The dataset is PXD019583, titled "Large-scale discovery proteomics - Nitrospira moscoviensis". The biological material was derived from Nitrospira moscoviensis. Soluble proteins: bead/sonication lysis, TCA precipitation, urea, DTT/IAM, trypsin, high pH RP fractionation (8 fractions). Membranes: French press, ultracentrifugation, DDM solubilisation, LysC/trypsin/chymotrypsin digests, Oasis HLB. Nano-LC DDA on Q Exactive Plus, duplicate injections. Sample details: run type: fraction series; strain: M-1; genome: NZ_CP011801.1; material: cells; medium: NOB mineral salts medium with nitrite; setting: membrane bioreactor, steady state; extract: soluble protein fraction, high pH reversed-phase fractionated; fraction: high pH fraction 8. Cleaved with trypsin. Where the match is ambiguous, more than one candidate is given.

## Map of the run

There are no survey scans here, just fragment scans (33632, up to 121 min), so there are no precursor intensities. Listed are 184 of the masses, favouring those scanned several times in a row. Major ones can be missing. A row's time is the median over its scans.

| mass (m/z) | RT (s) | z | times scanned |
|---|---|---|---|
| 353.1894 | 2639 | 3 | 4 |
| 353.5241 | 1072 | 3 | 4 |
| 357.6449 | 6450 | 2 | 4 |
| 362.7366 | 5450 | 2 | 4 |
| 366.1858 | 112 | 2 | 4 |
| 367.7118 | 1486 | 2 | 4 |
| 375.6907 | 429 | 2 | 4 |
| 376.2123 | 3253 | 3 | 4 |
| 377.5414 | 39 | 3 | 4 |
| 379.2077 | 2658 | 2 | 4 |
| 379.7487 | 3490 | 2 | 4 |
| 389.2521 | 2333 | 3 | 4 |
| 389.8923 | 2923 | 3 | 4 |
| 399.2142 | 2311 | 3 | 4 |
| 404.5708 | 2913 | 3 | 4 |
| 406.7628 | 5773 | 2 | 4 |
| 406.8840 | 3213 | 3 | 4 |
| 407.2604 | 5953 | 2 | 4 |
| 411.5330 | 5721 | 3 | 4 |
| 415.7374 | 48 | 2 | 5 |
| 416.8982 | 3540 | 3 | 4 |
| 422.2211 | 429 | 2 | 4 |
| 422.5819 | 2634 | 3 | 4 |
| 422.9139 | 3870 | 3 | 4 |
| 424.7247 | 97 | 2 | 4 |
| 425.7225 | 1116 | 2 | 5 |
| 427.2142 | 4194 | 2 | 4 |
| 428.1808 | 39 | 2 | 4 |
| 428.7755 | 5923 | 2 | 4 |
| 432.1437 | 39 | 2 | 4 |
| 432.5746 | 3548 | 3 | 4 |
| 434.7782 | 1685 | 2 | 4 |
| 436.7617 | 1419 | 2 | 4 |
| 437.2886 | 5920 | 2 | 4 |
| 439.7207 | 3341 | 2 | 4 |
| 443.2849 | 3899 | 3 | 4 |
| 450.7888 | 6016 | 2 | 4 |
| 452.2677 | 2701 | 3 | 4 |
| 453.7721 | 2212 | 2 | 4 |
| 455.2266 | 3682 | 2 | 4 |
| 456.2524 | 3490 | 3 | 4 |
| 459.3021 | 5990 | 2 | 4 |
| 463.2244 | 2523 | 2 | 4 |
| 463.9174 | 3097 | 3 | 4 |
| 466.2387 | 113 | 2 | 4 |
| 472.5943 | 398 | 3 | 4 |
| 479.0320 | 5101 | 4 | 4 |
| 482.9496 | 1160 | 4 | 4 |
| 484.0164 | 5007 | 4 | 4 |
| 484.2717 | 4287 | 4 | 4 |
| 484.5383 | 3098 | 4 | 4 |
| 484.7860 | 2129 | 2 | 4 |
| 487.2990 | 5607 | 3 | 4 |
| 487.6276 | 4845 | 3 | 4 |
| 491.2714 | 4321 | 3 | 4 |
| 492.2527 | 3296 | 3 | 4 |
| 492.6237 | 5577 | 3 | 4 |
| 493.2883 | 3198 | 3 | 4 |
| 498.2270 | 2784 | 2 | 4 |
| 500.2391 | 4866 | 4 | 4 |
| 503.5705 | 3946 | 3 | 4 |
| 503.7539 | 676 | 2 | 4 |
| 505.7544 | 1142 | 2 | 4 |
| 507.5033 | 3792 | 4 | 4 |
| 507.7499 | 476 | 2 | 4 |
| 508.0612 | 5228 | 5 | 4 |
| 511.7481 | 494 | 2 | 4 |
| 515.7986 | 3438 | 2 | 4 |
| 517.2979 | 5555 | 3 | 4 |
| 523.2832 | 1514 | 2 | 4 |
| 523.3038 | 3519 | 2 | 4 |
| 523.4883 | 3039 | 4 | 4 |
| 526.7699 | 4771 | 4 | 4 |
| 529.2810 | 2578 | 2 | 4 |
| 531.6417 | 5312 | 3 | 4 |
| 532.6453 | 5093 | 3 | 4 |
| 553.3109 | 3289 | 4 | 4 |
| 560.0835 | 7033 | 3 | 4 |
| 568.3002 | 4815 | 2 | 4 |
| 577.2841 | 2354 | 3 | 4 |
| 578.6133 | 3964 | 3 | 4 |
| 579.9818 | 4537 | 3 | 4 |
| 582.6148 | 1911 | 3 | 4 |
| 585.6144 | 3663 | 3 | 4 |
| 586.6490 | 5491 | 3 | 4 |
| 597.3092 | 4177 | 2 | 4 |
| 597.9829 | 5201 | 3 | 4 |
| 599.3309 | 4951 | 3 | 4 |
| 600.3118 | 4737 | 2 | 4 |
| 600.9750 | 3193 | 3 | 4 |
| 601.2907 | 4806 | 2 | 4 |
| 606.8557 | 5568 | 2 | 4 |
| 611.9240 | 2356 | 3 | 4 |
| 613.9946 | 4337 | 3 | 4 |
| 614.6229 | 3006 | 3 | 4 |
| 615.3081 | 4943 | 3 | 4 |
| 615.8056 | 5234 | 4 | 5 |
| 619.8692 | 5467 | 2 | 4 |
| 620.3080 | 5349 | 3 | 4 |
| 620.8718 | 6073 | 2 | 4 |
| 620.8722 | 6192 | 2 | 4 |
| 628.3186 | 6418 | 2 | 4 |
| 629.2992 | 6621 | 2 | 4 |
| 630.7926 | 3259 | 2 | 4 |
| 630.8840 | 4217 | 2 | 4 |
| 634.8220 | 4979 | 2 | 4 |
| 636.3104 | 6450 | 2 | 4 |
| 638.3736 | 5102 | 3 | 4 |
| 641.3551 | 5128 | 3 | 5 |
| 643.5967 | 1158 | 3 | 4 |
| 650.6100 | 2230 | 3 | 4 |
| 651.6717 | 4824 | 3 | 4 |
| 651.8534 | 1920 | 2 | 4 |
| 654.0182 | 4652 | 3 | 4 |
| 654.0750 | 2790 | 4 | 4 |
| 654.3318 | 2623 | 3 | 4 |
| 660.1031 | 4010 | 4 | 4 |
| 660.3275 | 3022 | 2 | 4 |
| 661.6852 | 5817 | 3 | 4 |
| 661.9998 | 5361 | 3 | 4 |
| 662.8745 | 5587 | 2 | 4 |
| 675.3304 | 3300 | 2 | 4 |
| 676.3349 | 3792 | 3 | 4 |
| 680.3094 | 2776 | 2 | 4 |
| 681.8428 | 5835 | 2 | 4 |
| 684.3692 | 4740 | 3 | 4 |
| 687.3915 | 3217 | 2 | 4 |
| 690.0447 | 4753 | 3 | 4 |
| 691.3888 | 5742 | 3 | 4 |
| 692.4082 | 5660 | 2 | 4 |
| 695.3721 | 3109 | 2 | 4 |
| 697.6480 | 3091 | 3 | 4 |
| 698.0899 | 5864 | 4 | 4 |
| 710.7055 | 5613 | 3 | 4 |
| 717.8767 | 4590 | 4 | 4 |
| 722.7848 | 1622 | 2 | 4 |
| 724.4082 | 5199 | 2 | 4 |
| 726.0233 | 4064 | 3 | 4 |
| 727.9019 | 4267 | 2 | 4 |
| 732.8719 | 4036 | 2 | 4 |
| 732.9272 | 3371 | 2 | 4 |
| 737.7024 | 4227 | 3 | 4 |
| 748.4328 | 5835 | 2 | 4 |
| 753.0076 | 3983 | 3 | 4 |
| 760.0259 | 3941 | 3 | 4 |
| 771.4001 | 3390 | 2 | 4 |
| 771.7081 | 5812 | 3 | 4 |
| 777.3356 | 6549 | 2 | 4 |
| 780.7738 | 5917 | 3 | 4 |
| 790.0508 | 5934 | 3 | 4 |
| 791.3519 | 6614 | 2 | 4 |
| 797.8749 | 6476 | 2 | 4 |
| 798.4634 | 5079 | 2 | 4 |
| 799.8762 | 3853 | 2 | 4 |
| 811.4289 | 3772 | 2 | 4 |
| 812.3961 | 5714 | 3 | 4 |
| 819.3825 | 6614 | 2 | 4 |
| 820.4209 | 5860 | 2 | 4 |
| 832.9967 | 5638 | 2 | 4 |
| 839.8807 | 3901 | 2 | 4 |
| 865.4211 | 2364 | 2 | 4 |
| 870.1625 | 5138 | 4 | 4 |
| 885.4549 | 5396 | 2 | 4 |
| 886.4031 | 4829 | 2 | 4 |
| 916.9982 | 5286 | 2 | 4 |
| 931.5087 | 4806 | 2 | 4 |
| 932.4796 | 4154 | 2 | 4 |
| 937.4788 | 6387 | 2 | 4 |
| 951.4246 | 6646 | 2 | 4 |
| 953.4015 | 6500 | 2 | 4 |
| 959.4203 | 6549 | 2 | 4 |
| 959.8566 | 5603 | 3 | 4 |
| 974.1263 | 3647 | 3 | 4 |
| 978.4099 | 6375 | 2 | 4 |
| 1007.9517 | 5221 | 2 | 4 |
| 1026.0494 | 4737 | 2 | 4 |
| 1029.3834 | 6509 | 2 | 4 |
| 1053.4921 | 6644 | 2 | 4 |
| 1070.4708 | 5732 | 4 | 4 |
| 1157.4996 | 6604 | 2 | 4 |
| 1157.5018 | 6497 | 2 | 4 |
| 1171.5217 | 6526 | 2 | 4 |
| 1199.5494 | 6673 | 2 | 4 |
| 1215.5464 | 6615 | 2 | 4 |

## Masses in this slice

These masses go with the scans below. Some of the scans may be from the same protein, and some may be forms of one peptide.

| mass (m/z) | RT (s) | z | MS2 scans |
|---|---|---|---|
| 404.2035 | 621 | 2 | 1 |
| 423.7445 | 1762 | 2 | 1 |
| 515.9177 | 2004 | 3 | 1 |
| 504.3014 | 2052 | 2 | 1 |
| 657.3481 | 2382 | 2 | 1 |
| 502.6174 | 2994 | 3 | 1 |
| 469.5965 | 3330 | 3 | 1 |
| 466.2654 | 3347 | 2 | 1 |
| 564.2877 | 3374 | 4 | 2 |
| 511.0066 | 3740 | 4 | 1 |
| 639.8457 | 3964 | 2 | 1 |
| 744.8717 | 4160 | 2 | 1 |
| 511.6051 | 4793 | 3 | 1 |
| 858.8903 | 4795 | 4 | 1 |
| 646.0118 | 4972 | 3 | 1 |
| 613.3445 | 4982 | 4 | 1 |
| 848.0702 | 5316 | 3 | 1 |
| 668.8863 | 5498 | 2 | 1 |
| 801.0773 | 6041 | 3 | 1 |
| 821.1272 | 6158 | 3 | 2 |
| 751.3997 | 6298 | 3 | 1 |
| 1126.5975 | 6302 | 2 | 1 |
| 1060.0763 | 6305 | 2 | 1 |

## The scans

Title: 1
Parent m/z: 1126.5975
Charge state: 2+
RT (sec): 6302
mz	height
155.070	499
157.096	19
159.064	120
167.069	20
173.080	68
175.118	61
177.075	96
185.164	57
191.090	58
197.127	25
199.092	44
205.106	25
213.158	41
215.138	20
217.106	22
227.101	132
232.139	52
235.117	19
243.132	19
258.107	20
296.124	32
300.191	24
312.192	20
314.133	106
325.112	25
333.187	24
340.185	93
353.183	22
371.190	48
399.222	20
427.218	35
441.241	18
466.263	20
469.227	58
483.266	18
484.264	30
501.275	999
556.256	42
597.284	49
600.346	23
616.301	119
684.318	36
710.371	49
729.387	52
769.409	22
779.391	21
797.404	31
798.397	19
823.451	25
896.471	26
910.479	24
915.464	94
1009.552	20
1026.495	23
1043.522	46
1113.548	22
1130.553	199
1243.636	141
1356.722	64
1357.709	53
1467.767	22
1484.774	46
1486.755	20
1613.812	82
Identified fragments:
175.118: y1
232.139: y2
333.187: y3
501.275: y5
616.301: y6
729.387: y7
915.464: y8
1043.522: y9
1130.553: y10
1243.636: y11
1356.722: y12
1484.774: y13
1613.812: y14
213.158: b2
300.191: b3
896.471: b8
1009.552: b9
483.266: y5-H2O
1026.495: y9-NH3
185.164: a2
215.138: int(EI-CO)
227.101: int(PE)
243.132: int(EI)
258.107: int(EQ)
296.124: int(SPE-H2O)
314.133: int(SPE)
340.185: int(PEI)
353.183: int(IEQ-H2O)
371.190: int(IEQ)
427.218: int(SPEI)
469.227: int(PEIE)
597.284: int(PEIEQ)
710.371: int(PEIEQL)
Rank 1: LVSPEIEQLLSQWIDPATGR
Match probability: 0.99

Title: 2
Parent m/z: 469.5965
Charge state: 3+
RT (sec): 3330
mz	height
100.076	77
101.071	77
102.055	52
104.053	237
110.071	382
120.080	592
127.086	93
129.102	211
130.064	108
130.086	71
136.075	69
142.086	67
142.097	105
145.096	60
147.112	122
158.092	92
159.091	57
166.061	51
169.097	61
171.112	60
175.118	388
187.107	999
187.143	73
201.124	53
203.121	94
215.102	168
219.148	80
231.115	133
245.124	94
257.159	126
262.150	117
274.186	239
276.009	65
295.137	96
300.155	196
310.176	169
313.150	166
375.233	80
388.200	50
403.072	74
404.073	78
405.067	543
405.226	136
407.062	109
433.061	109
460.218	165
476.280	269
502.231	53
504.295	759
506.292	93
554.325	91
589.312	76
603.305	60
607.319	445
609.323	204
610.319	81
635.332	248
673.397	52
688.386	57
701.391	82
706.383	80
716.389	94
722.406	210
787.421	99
Identified fragments:
175.118: y1
262.150: y2
375.233: y3
476.280: y4
607.319: y5
706.383: y6
554.325: b5
701.391: b6
158.092: y1-NH3
245.124: y2-NH3
589.312: y5-H2O
673.397: a6
295.137: int(PSQ-H2O)
313.150: int(PSQ)
460.218: int(PSQF)
101.071: imm Q
104.053: imm M
120.080: imm F
Rank 1: KLPSQFVMTLSR
Match probability: 0.99

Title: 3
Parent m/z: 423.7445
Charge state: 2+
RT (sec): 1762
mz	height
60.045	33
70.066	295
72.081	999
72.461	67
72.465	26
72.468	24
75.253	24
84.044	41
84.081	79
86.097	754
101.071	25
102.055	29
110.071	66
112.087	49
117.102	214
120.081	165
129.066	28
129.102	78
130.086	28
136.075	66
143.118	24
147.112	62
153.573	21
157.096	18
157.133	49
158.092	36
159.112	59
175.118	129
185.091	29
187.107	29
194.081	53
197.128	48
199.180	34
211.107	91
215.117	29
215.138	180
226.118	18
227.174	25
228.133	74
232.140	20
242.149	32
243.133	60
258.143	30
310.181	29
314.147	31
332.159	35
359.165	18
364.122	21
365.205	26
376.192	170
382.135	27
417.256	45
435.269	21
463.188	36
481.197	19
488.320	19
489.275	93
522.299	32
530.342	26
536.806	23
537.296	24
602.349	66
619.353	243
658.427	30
Identified fragments:
175.118: y1
435.269: y3
522.299: y4
619.353: y5
310.181: y5++
228.133: b2
158.092: y1-NH3
417.256: y3-H2O
365.205: y6-H2O++
211.107: b2-NH3
157.096: int(PS-CO)
185.091: int(PS)
226.118: int(QP)
314.147: int(PSF-H2O)
332.159: int(PSF)
60.045: imm S
70.066: imm P
72.081: imm V
84.044: imm Q-NH3
86.097: imm L/I
101.071: imm Q
112.087: imm R-NH3
120.081: imm F
Rank 1: VQPSFIR
Match probability: 0.90

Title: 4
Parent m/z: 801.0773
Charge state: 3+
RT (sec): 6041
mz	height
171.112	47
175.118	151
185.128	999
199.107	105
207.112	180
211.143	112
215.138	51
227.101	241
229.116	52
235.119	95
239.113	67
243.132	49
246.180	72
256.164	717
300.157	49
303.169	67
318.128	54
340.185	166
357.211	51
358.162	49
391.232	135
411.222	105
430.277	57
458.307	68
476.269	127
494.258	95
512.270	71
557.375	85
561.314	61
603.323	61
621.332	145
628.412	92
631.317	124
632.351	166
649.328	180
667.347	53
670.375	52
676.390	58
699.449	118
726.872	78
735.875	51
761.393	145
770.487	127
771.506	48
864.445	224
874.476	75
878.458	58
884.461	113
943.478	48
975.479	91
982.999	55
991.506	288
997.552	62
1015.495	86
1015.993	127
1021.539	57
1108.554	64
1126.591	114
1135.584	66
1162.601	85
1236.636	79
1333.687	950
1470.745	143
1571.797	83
Identified fragments:
175.118: y1
430.277: y4
561.314: y5
632.351: y6
761.393: y7
874.476: y8
1021.539: y9
1135.584: y10
1236.636: y11
1333.687: y12
667.347: y12++
1470.745: y13
735.875: y13++
1571.797: y14
878.458: y16++
991.506: y18++
1108.554: y20++
185.128: b2
256.164: b3
726.872: y13-H2O++
982.999: y18-NH3++
171.112: int(PT-CO)
199.107: int(PT)
215.138: int(EL-CO)
227.101: int(PE)
235.119: int(HP)
239.113: int(TH)
243.132: int(EL)
340.185: int(PEL)
411.222: int(PELA)
512.270: int(PELAT)
649.328: int(PELATH)
Rank 1: LAAYPELATHPTNFLEAMLAAR at M+1
Match probability: 0.90

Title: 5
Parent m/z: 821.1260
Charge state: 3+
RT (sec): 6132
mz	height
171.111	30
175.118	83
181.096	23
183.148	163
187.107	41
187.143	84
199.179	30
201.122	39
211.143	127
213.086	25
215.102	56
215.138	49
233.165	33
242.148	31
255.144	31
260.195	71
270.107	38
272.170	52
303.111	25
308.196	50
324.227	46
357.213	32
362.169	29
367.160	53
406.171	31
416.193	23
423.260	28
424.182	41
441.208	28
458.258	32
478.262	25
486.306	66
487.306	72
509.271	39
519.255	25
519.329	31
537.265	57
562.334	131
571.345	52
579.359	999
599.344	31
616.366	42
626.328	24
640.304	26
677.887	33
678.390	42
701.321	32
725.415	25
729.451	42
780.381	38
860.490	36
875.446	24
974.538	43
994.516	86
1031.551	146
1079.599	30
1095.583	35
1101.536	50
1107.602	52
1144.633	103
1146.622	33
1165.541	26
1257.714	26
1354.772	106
Identified fragments:
260.195: y2
616.366: y5
729.451: y6
860.490: y7
974.538: y8
1031.551: y9
1144.633: y10
1257.714: y11
1354.772: y12
677.887: y12++
215.138: b2
458.258: b4
571.345: b5
725.415: b7
994.516: b10
1107.602: b11
357.213: y3-H2O
599.344: y5-NH3
187.143: a2
1079.599: a11
270.107: int(GPD)
303.111: int(GNM)
324.227: int(LPL)
367.160: int(PGPD)
416.193: int(LGNM)
424.182: int(PGPDG)
537.265: int(PGPDGL)
626.328: int(PLLGNM)
678.390: y12++ iso1
Rank 1: TLKDLPGPDGLPLLGNMLQLDLK
Match probability: 0.99

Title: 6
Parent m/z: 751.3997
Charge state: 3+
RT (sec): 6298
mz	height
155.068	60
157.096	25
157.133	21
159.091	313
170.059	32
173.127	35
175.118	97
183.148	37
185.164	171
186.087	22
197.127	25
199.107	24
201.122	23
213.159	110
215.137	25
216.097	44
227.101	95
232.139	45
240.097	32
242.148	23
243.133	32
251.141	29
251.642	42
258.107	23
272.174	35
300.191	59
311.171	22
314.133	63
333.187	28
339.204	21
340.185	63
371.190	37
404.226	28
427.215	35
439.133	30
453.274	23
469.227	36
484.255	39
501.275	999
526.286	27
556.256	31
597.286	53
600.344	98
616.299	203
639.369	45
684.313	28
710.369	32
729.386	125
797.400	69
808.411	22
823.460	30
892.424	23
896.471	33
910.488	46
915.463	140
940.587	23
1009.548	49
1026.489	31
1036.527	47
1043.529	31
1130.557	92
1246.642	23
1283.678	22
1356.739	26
The same neutral mass as scan 1, in a different charge state and at about the same time. Recurring here: scan 1's y3, y5, y6, y7, y8, y9, y10 and y12.
Identified fragments:
175.118: y1
232.139: y2
333.187: y3
404.226: y4
501.275: y5
251.141: y5++
616.299: y6
729.386: y7
915.463: y8
1043.529: y9
1130.557: y10
1356.739: y12
213.159: b2
300.191: b3
526.286: b5
639.369: b6
896.471: b8
1009.548: b9
484.255: y5-NH3
1026.489: y9-NH3
185.164: a2
173.127: int(LS-CO)
199.107: int(PE-CO)
201.122: int(LS)
215.137: int(EI-CO)
216.097: int(SQ)
227.101: int(PE)
240.097: int(EQ-H2O)
242.148: int(QL)
243.133: int(EI)
258.107: int(EQ)
314.133: int(SPE)
340.185: int(PEI)
371.190: int(IEQ)
427.215: int(SPEI)
469.227: int(PEIE)
597.286: int(PEIEQ)
710.369: int(PEIEQL)
159.091: imm W
Rank 1: LVSPEIEQLLSQWIDPATGR
Match probability: 0.99

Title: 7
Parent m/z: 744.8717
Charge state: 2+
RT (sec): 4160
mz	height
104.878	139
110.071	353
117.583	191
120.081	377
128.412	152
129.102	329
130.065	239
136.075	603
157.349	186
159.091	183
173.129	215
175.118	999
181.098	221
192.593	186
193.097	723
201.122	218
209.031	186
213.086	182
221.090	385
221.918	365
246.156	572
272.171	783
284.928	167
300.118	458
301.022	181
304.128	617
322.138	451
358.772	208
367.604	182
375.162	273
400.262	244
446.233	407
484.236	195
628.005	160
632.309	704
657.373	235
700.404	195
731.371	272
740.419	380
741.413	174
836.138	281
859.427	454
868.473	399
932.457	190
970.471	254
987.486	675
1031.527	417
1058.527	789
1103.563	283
Identified fragments:
175.118: y1
246.156: y2
446.233: y4
632.309: y5
731.371: y6
859.427: y7
987.486: y8
1058.527: y9
970.471: y8-NH3
213.086: b2-H2O
300.118: b3-H2O
484.236: b5-H2O
159.091: imm W
Rank 1: ETSLAQQVWAEAR
Match probability: 0.99

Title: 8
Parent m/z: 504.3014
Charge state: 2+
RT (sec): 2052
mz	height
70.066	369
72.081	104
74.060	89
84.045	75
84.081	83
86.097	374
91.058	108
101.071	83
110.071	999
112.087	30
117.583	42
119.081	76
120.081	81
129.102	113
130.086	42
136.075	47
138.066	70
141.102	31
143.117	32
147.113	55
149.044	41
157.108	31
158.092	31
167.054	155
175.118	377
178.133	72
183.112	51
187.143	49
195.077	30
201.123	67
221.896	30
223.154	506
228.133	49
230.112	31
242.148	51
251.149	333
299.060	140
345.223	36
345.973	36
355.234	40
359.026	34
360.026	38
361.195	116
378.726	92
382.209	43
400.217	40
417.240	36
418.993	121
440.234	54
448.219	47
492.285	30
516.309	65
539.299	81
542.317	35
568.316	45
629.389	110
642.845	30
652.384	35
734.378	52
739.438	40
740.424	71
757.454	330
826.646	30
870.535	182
Identified fragments:
175.118: y1
417.240: y3
516.309: y4
629.389: y5
757.454: y6
870.535: y7
251.149: b2
492.285: b4
157.108: y1-H2O
158.092: y1-NH3
400.217: y3-NH3
739.438: y6-H2O
740.424: y6-NH3
361.195: b3-H2O
223.154: a2
242.148: int(LQ)
355.234: int(LQL)
72.081: imm V
84.045: imm E-H2O
86.097: imm L/I
101.071: imm Q
110.071: imm H
112.087: imm R-NH3
Rank 1: HLQLVLER
Match probability: 0.99

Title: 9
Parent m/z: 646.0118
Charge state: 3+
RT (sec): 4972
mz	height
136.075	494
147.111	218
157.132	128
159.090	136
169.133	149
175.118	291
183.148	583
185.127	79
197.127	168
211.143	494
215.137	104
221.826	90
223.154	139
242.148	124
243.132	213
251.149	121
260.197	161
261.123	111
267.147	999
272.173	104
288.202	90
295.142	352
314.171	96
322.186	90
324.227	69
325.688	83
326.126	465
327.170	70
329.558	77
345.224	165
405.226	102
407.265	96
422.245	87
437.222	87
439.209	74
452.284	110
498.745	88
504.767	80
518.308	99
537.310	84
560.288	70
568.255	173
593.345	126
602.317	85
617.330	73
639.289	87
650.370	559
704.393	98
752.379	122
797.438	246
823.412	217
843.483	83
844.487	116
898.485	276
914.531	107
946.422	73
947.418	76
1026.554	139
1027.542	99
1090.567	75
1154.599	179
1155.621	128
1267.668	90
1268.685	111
Identified fragments:
175.118: y1
288.202: y2
650.370: y5
325.688: y5++
797.438: y6
898.485: y7
1154.599: y9
295.142: b2
504.767: y8-H2O++
267.147: a2
324.227: int(PIL)
452.284: int(PILQ)
136.075: imm Y
Rank 1: FFYPILQQTFPHQLR at M+1
Match probability: 0.99

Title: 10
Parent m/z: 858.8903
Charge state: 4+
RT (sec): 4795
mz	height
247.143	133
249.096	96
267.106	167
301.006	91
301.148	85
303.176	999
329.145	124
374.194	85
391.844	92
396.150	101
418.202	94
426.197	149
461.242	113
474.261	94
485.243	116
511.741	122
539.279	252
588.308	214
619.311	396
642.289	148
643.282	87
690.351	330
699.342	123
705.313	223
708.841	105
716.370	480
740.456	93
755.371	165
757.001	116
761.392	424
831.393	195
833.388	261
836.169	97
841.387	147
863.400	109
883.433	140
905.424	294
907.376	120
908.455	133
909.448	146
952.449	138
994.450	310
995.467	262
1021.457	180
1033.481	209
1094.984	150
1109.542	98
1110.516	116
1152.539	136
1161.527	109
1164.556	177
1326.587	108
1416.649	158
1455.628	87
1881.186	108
Identified fragments:
303.176: y2
418.202: y3
588.308: y5
716.370: y6
831.393: y7
994.450: y8
1164.556: y10
841.387: y15++
1021.457: y18++
1094.984: y19++
247.143: b2
642.289: b5
755.371: b6
883.433: b7
699.342: y6-NH3
952.449: b8-H2O
396.150: int(EHE)
Rank 1: VFEHELQSC[Carbamidomethyl]LFSC[Carbamidomethyl]IHEGGHGLYDQGLDQR at M+1
Match probability: 0.99

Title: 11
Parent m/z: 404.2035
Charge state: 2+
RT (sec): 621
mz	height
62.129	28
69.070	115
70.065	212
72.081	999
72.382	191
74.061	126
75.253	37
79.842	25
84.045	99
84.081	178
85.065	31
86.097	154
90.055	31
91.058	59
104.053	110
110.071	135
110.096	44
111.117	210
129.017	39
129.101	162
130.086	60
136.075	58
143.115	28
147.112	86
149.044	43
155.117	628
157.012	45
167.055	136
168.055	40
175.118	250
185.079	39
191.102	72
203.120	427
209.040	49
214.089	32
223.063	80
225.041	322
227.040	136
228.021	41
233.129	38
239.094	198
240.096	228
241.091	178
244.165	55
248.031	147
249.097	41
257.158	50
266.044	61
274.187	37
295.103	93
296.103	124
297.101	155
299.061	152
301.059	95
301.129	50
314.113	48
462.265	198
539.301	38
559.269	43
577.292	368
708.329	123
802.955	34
Identified fragments:
175.118: y1
274.187: y2
462.265: y4
577.292: y5
708.329: y6
257.158: y2-NH3
203.120: a2
72.081: imm V
74.061: imm T
104.053: imm M
Rank 1: VMDSTVR
Match probability: 0.99

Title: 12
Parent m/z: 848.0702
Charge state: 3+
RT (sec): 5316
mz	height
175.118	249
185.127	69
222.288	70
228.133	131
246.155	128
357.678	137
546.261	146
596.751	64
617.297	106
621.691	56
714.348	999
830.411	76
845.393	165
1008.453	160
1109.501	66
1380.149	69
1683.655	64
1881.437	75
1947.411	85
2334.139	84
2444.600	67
Identified fragments:
175.118: y1
246.155: y2
546.261: y6
617.297: y7
714.348: y8
357.678: y8++
845.393: y9
1008.453: y10
1109.501: y11
228.133: b2
Rank 1: INSAASLLSW[Oxidation]DQETYMPAGGGEAR at M+2
Match probability: 0.90

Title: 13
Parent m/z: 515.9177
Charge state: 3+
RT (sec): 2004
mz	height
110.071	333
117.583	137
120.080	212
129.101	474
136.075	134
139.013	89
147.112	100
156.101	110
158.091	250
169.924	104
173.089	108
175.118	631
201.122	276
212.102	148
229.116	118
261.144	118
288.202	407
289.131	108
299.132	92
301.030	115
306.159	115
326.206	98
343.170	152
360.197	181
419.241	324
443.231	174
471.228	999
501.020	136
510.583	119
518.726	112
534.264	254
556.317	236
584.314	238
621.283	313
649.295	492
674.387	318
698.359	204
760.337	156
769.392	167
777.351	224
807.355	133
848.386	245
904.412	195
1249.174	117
Identified fragments:
175.118: y1
306.159: y2
419.241: y3
534.264: y4
649.295: y5
777.351: y6
848.386: y7
343.170: b3
471.228: b4
584.314: b5
698.359: b6
769.392: b7
158.091: y1-NH3
289.131: y2-NH3
443.231: a4
556.317: a5
201.122: int(DL-CO)
229.116: int(DL)
Rank 1: RGEQINAQDDLMR
Match probability: 0.99

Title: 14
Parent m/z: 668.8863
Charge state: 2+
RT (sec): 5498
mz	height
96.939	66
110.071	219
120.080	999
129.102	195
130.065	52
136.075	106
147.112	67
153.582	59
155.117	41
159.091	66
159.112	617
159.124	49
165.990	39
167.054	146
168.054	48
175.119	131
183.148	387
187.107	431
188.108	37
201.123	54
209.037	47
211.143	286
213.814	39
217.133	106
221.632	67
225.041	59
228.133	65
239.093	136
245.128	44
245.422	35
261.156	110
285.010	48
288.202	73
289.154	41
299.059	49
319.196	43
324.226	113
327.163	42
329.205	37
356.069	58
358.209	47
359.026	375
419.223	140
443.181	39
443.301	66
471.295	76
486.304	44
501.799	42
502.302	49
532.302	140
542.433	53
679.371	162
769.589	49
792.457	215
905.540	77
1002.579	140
Identified fragments:
147.112: y1
261.156: y2
419.223: y4
532.302: y5
679.371: y6
792.457: y7
905.540: y8
1002.579: y9
501.799: y9++
187.107: b2
129.102: y1-H2O
159.112: a2
183.148: int(PI-CO)
211.143: int(PI)
217.133: int(FP-CO)
245.128: int(FP)
324.226: int(PIL)
358.209: int(FPI)
471.295: int(FPIL)
120.080: imm F
188.108: b2 iso1
502.302: y9++ iso1
Rank 1: SVFPILFLGTNK at M+1
Match probability: 0.99

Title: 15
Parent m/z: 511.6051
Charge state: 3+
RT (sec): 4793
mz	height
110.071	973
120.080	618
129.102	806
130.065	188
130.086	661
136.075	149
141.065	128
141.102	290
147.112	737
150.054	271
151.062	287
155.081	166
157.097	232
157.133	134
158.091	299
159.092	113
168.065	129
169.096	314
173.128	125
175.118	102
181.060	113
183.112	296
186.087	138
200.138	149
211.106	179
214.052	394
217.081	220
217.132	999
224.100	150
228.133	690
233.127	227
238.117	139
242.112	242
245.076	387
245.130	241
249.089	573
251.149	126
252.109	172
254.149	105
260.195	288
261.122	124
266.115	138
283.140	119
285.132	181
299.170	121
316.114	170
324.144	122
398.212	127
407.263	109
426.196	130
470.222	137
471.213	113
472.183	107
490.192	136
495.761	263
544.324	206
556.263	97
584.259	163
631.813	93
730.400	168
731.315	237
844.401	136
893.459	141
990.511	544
Identified fragments:
147.112: y1
260.195: y2
407.263: y3
544.324: y4
730.400: y5
893.459: y6
990.511: y7
495.761: y7++
228.133: b2
299.170: b3
129.102: y1-H2O
130.086: y1-NH3
211.106: b2-NH3
200.138: a2
283.140: int(NAP)
471.213: int(WHF)
584.259: int(PYWH)
110.071: imm H
120.080: imm F
136.075: imm Y
159.092: imm W
Rank 1: INAPFPYWHFIK
Match probability: 0.99

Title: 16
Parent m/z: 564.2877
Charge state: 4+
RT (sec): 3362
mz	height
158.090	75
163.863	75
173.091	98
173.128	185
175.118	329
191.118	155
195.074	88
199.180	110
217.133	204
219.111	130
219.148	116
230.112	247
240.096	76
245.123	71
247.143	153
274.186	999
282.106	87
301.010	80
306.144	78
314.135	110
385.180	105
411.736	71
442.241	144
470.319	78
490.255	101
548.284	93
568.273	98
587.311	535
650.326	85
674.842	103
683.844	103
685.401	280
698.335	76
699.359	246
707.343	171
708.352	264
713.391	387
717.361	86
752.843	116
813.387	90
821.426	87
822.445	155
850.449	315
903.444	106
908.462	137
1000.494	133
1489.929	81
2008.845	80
Identified fragments:
175.118: y1
274.186: y2
490.255: y4
587.311: y5
442.241: b4
713.391: b7
850.449: b8
158.090: y1-NH3
707.343: y6-NH3
683.844: b13-NH3++
685.401: a7
314.135: int(PTD)
Rank 1: GRLDLSAHPFTTSFHPTDVR
Match probability: 0.90

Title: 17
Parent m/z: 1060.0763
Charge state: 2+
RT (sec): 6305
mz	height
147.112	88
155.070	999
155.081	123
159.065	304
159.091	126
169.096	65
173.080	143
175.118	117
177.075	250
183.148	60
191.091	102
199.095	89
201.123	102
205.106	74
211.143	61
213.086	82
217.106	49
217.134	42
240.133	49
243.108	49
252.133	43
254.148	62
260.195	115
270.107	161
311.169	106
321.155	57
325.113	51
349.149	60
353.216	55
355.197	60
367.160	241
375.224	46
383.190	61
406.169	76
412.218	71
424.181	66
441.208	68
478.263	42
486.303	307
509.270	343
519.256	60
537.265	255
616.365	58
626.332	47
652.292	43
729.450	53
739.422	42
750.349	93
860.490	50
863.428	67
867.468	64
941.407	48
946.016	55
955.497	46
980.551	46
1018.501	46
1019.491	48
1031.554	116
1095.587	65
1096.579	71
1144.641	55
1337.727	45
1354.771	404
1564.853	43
Against scan 5, the neutral mass is about 342.22 Da lighter. Recurring here: scan 5's y2, y5, y6, y7, y9, y10 and y12. Shifted by that mass: that scan's b7 to 383.190 (b4 here), b10 to 652.292 (b7 here).
Identified fragments:
147.112: y1
260.195: y2
375.224: y3
616.365: y5
729.450: y6
860.490: y7
1031.554: y9
1144.641: y10
1354.771: y12
946.016: y18++
383.190: b4
652.292: b7
1337.727: y12-NH3
201.123: a2
355.197: a4
Rank 1: DLPGPDGLPLLGNMLQLDLK
Match probability: 0.99

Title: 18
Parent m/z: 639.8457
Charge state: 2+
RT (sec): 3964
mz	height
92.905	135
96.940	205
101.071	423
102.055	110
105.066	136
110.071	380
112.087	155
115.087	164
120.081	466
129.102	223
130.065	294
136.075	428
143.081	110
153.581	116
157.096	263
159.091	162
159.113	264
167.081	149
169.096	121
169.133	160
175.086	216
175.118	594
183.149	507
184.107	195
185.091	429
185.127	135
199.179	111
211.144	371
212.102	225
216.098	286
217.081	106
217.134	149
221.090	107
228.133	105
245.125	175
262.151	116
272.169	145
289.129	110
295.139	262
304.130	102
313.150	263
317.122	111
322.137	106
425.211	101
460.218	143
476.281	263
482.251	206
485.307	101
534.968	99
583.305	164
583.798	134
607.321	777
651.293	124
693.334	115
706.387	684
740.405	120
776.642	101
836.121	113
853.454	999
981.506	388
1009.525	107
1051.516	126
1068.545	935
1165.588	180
Compared with scan 2, the neutral mass is about 128.09 Da lighter. Shared peaks include that scan's y1, y2, y4, y5 and y6.
Identified fragments:
175.118: y1
262.151: y2
476.281: y4
607.321: y5
706.387: y6
853.454: y7
981.506: y8
1068.545: y9
1165.588: y10
583.305: y10++
211.144: b2
245.125: y2-NH3
482.251: y8-H2O++
1051.516: y9-NH3
183.149: a2
157.096: int(PS-CO)
167.081: int(PS-H2O)
185.091: int(PS)
216.098: int(SQ)
295.139: int(PSQ-H2O)
313.150: int(PSQ)
460.218: int(PSQF)
101.071: imm Q
112.087: imm R-NH3
120.081: imm F
Rank 1: LPSQFVMTLSR
Match probability: 0.99

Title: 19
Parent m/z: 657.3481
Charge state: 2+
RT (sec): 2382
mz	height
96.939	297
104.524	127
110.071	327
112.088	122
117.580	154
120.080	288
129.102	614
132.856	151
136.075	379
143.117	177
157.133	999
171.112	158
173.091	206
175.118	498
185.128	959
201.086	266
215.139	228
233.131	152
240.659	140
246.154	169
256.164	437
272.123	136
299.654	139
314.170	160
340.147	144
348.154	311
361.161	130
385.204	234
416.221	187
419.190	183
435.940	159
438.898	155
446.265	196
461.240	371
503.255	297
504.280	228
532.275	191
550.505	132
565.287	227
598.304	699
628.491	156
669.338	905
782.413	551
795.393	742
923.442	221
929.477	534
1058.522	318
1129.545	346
Identified fragments:
175.118: y1
246.154: y2
461.240: y4
598.304: y5
669.338: y6
782.413: y7
929.477: y8
1058.522: y9
1129.545: y10
565.287: y10++
185.128: b2
256.164: b3
385.204: b4
532.275: b5
157.133: a2
504.280: a5
173.091: int(AE-CO)
201.086: int(AE)
314.170: int(LAE)
348.154: int(AEF)
110.071: imm H
112.088: imm R-NH3
120.080: imm F
Rank 1: ALAEFIAHSQAR
Match probability: 0.99

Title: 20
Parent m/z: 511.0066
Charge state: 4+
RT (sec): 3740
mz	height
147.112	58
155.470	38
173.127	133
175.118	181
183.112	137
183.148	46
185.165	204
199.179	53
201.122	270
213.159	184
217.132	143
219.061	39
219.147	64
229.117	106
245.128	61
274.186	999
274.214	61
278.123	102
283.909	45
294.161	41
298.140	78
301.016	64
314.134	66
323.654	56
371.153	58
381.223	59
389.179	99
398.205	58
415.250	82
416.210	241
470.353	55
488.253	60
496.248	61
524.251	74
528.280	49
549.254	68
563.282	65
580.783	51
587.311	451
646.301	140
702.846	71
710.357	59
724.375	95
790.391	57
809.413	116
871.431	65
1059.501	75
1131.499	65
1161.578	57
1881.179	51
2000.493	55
Compared with scan 16, the neutral mass is about 213.12 Da lighter. The peaks in common include scan 16's y1, y2 and y5. Moved by the same mass: scan 16's b4 to 229.117 (b2 here).
Identified fragments:
175.118: y1
274.186: y2
587.311: y5
294.161: y5++
724.375: y6
871.431: y7
1059.501: y9
580.783: y10++
702.846: y12++
229.117: b2
201.122: a2
217.132: int(PF-CO)
245.128: int(PF)
314.134: int(PTD)
Rank 1: LDLSAHPFTTSFHPTDVR
Match probability: 0.99

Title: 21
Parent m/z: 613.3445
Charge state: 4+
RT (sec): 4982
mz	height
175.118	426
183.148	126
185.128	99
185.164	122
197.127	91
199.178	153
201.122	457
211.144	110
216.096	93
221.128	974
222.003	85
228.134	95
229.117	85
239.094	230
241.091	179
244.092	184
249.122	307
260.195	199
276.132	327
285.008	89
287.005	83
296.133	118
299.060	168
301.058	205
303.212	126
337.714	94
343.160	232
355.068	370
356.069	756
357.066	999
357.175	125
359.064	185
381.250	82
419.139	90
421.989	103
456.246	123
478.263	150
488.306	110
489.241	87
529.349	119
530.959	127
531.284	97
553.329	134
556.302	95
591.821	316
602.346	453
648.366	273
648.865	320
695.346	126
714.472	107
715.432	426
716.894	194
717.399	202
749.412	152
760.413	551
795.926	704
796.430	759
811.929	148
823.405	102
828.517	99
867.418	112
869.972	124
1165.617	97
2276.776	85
Identified fragments:
260.195: y2
488.306: y4
602.346: y5
715.432: y6
828.517: y7
276.132: b2
553.329: b10++
811.929: b15++
Rank 1: FQIAHKPVIAVSDTDLINEVLK
Match probability: 0.90

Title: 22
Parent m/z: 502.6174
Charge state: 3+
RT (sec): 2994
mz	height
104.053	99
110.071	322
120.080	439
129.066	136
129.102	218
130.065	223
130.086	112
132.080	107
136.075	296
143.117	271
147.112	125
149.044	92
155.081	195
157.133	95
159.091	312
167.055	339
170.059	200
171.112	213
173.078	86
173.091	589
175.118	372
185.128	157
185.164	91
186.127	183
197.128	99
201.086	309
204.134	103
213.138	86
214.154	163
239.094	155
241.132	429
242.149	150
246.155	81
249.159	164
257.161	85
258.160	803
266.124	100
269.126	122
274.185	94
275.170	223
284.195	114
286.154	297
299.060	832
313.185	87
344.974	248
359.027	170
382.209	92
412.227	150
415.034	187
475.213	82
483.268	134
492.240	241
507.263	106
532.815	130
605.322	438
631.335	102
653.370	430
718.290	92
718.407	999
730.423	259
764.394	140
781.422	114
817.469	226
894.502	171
Identified fragments:
147.112: y1
275.170: y2
412.227: y3
483.268: y4
653.370: y6
781.422: y7
894.502: y8
532.815: y10++
201.086: b2
129.102: y1-H2O
130.086: y1-NH3
257.161: y2-H2O
764.394: y7-NH3
173.091: a2
242.149: int(GLA)
284.195: int(IAV)
313.185: int(QIA)
110.071: imm H
Rank 1: AEQIAVLQGLAHQK
Match probability: 0.99

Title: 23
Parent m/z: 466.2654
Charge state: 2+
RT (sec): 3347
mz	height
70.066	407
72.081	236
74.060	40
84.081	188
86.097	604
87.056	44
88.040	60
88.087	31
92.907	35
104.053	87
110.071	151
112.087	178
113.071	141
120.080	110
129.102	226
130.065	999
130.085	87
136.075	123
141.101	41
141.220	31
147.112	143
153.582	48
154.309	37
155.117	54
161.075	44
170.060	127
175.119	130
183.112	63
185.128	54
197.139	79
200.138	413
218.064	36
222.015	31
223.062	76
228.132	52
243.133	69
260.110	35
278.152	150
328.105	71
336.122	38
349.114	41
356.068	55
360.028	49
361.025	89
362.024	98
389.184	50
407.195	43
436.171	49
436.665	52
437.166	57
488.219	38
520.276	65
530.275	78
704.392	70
Identified fragments:
147.112: y1
278.152: y2
407.195: y3
520.276: y4
704.392: y6
228.132: b2
129.102: y1-H2O
130.085: y1-NH3
389.184: y3-H2O
87.056: a1
200.138: a2
84.081: imm K-NH3
86.097: imm L/I
104.053: imm M
Rank 1: NLALLEMK
Match probability: 0.99

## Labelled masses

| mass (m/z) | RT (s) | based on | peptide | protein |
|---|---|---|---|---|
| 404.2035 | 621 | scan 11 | VMDSTVR | Metal-dependent carboxypeptidase (A0A0K2G9S9) |
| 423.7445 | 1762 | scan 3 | VQPSFIR | Metal-dependent carboxypeptidase (A0A0K2G9S9) |
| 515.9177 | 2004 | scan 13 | RGEQINAQDDLMR | Putative Cytochrome P450 (A0A0K2G7L5) |
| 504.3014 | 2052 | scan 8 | HLQLVLER | Putative Cytochrome P450 (A0A0K2G7L5) |
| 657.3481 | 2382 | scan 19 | ALAEFIAHSQAR | Putative Cytochrome P450 (A0A0K2G7L5) |
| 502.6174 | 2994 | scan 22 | AEQIAVLQGLAHQK | Metal-dependent carboxypeptidase (A0A0K2G9S9) |
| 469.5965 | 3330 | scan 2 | KLPSQFVMTLSR | Metal-dependent carboxypeptidase (A0A0K2G9S9) |
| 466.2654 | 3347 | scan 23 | NLALLEMK | Putative Cytochrome P450 (A0A0K2G7L5) |
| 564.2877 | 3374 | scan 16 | GRLDLSAHPFTTSFHPTDVR | Metal-dependent carboxypeptidase (A0A0K2G9S9) |
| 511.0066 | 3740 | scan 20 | LDLSAHPFTTSFHPTDVR | Metal-dependent carboxypeptidase (A0A0K2G9S9) |
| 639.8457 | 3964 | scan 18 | LPSQFVMTLSR | Metal-dependent carboxypeptidase (A0A0K2G9S9) |
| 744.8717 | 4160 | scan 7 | ETSLAQQVWAEAR | Metal-dependent carboxypeptidase (A0A0K2G9S9) |
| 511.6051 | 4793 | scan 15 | INAPFPYWHFIK | Putative Cytochrome P450 (A0A0K2G7L5) |
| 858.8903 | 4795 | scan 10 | VFEHELQSC[Carbamidomethyl]LFSC[Carbamidomethyl]IHEGGHGLYDQGLDQR at M+1 | Metal-dependent carboxypeptidase (A0A0K2G9S9) |
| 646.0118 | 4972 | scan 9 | FFYPILQQTFPHQLR at M+1 | Metal-dependent carboxypeptidase (A0A0K2G9S9) |
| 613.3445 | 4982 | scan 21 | FQIAHKPVIAVSDTDLINEVLK | Putative Cytochrome P450 (A0A0K2G7L5) |
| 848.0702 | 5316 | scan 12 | INSAASLLSW[Oxidation]DQETYMPAGGGEAR at M+2 | Metal-dependent carboxypeptidase (A0A0K2G9S9) |
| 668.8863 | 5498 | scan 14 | SVFPILFLGTNK at M+1 | Putative Cytochrome P450 (A0A0K2G7L5) |
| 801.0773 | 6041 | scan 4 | LAAYPELATHPTNFLEAMLAAR at M+1 | Putative Cytochrome P450 (A0A0K2G7L5) |
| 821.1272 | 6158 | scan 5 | TLKDLPGPDGLPLLGNMLQLDLK | Putative Cytochrome P450 (A0A0K2G7L5) |
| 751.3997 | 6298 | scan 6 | LVSPEIEQLLSQWIDPATGR | Metal-dependent carboxypeptidase (A0A0K2G9S9) |
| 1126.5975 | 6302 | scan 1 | LVSPEIEQLLSQWIDPATGR | Metal-dependent carboxypeptidase (A0A0K2G9S9) |
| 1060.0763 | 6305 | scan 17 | DLPGPDGLPLLGNMLQLDLK | Putative Cytochrome P450 (A0A0K2G7L5) |

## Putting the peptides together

- Scans 1, 2, 3, 6, 7, 9, 10, 11, 12, 16, 18, 20 and 22: 12 peptides of Metal-dependent carboxypeptidase (NITMOv2_0918, A0A0K2G9S9). These scans cover residues 20-77, 106-130, 197-203, 236-255, 260-288, 323-337 and 351-357 of its 510 residues.
- Scans 4, 5, 8, 13, 14, 15, 17, 19, 21 and 23: 10 peptides of Putative Cytochrome P450 (NITMOv2_0520, A0A0K2G7L5). These scans cover residues 31-61, 72-93, 165-177, 217-228, 245-278, 364-375 and 445-452 of its 515 residues.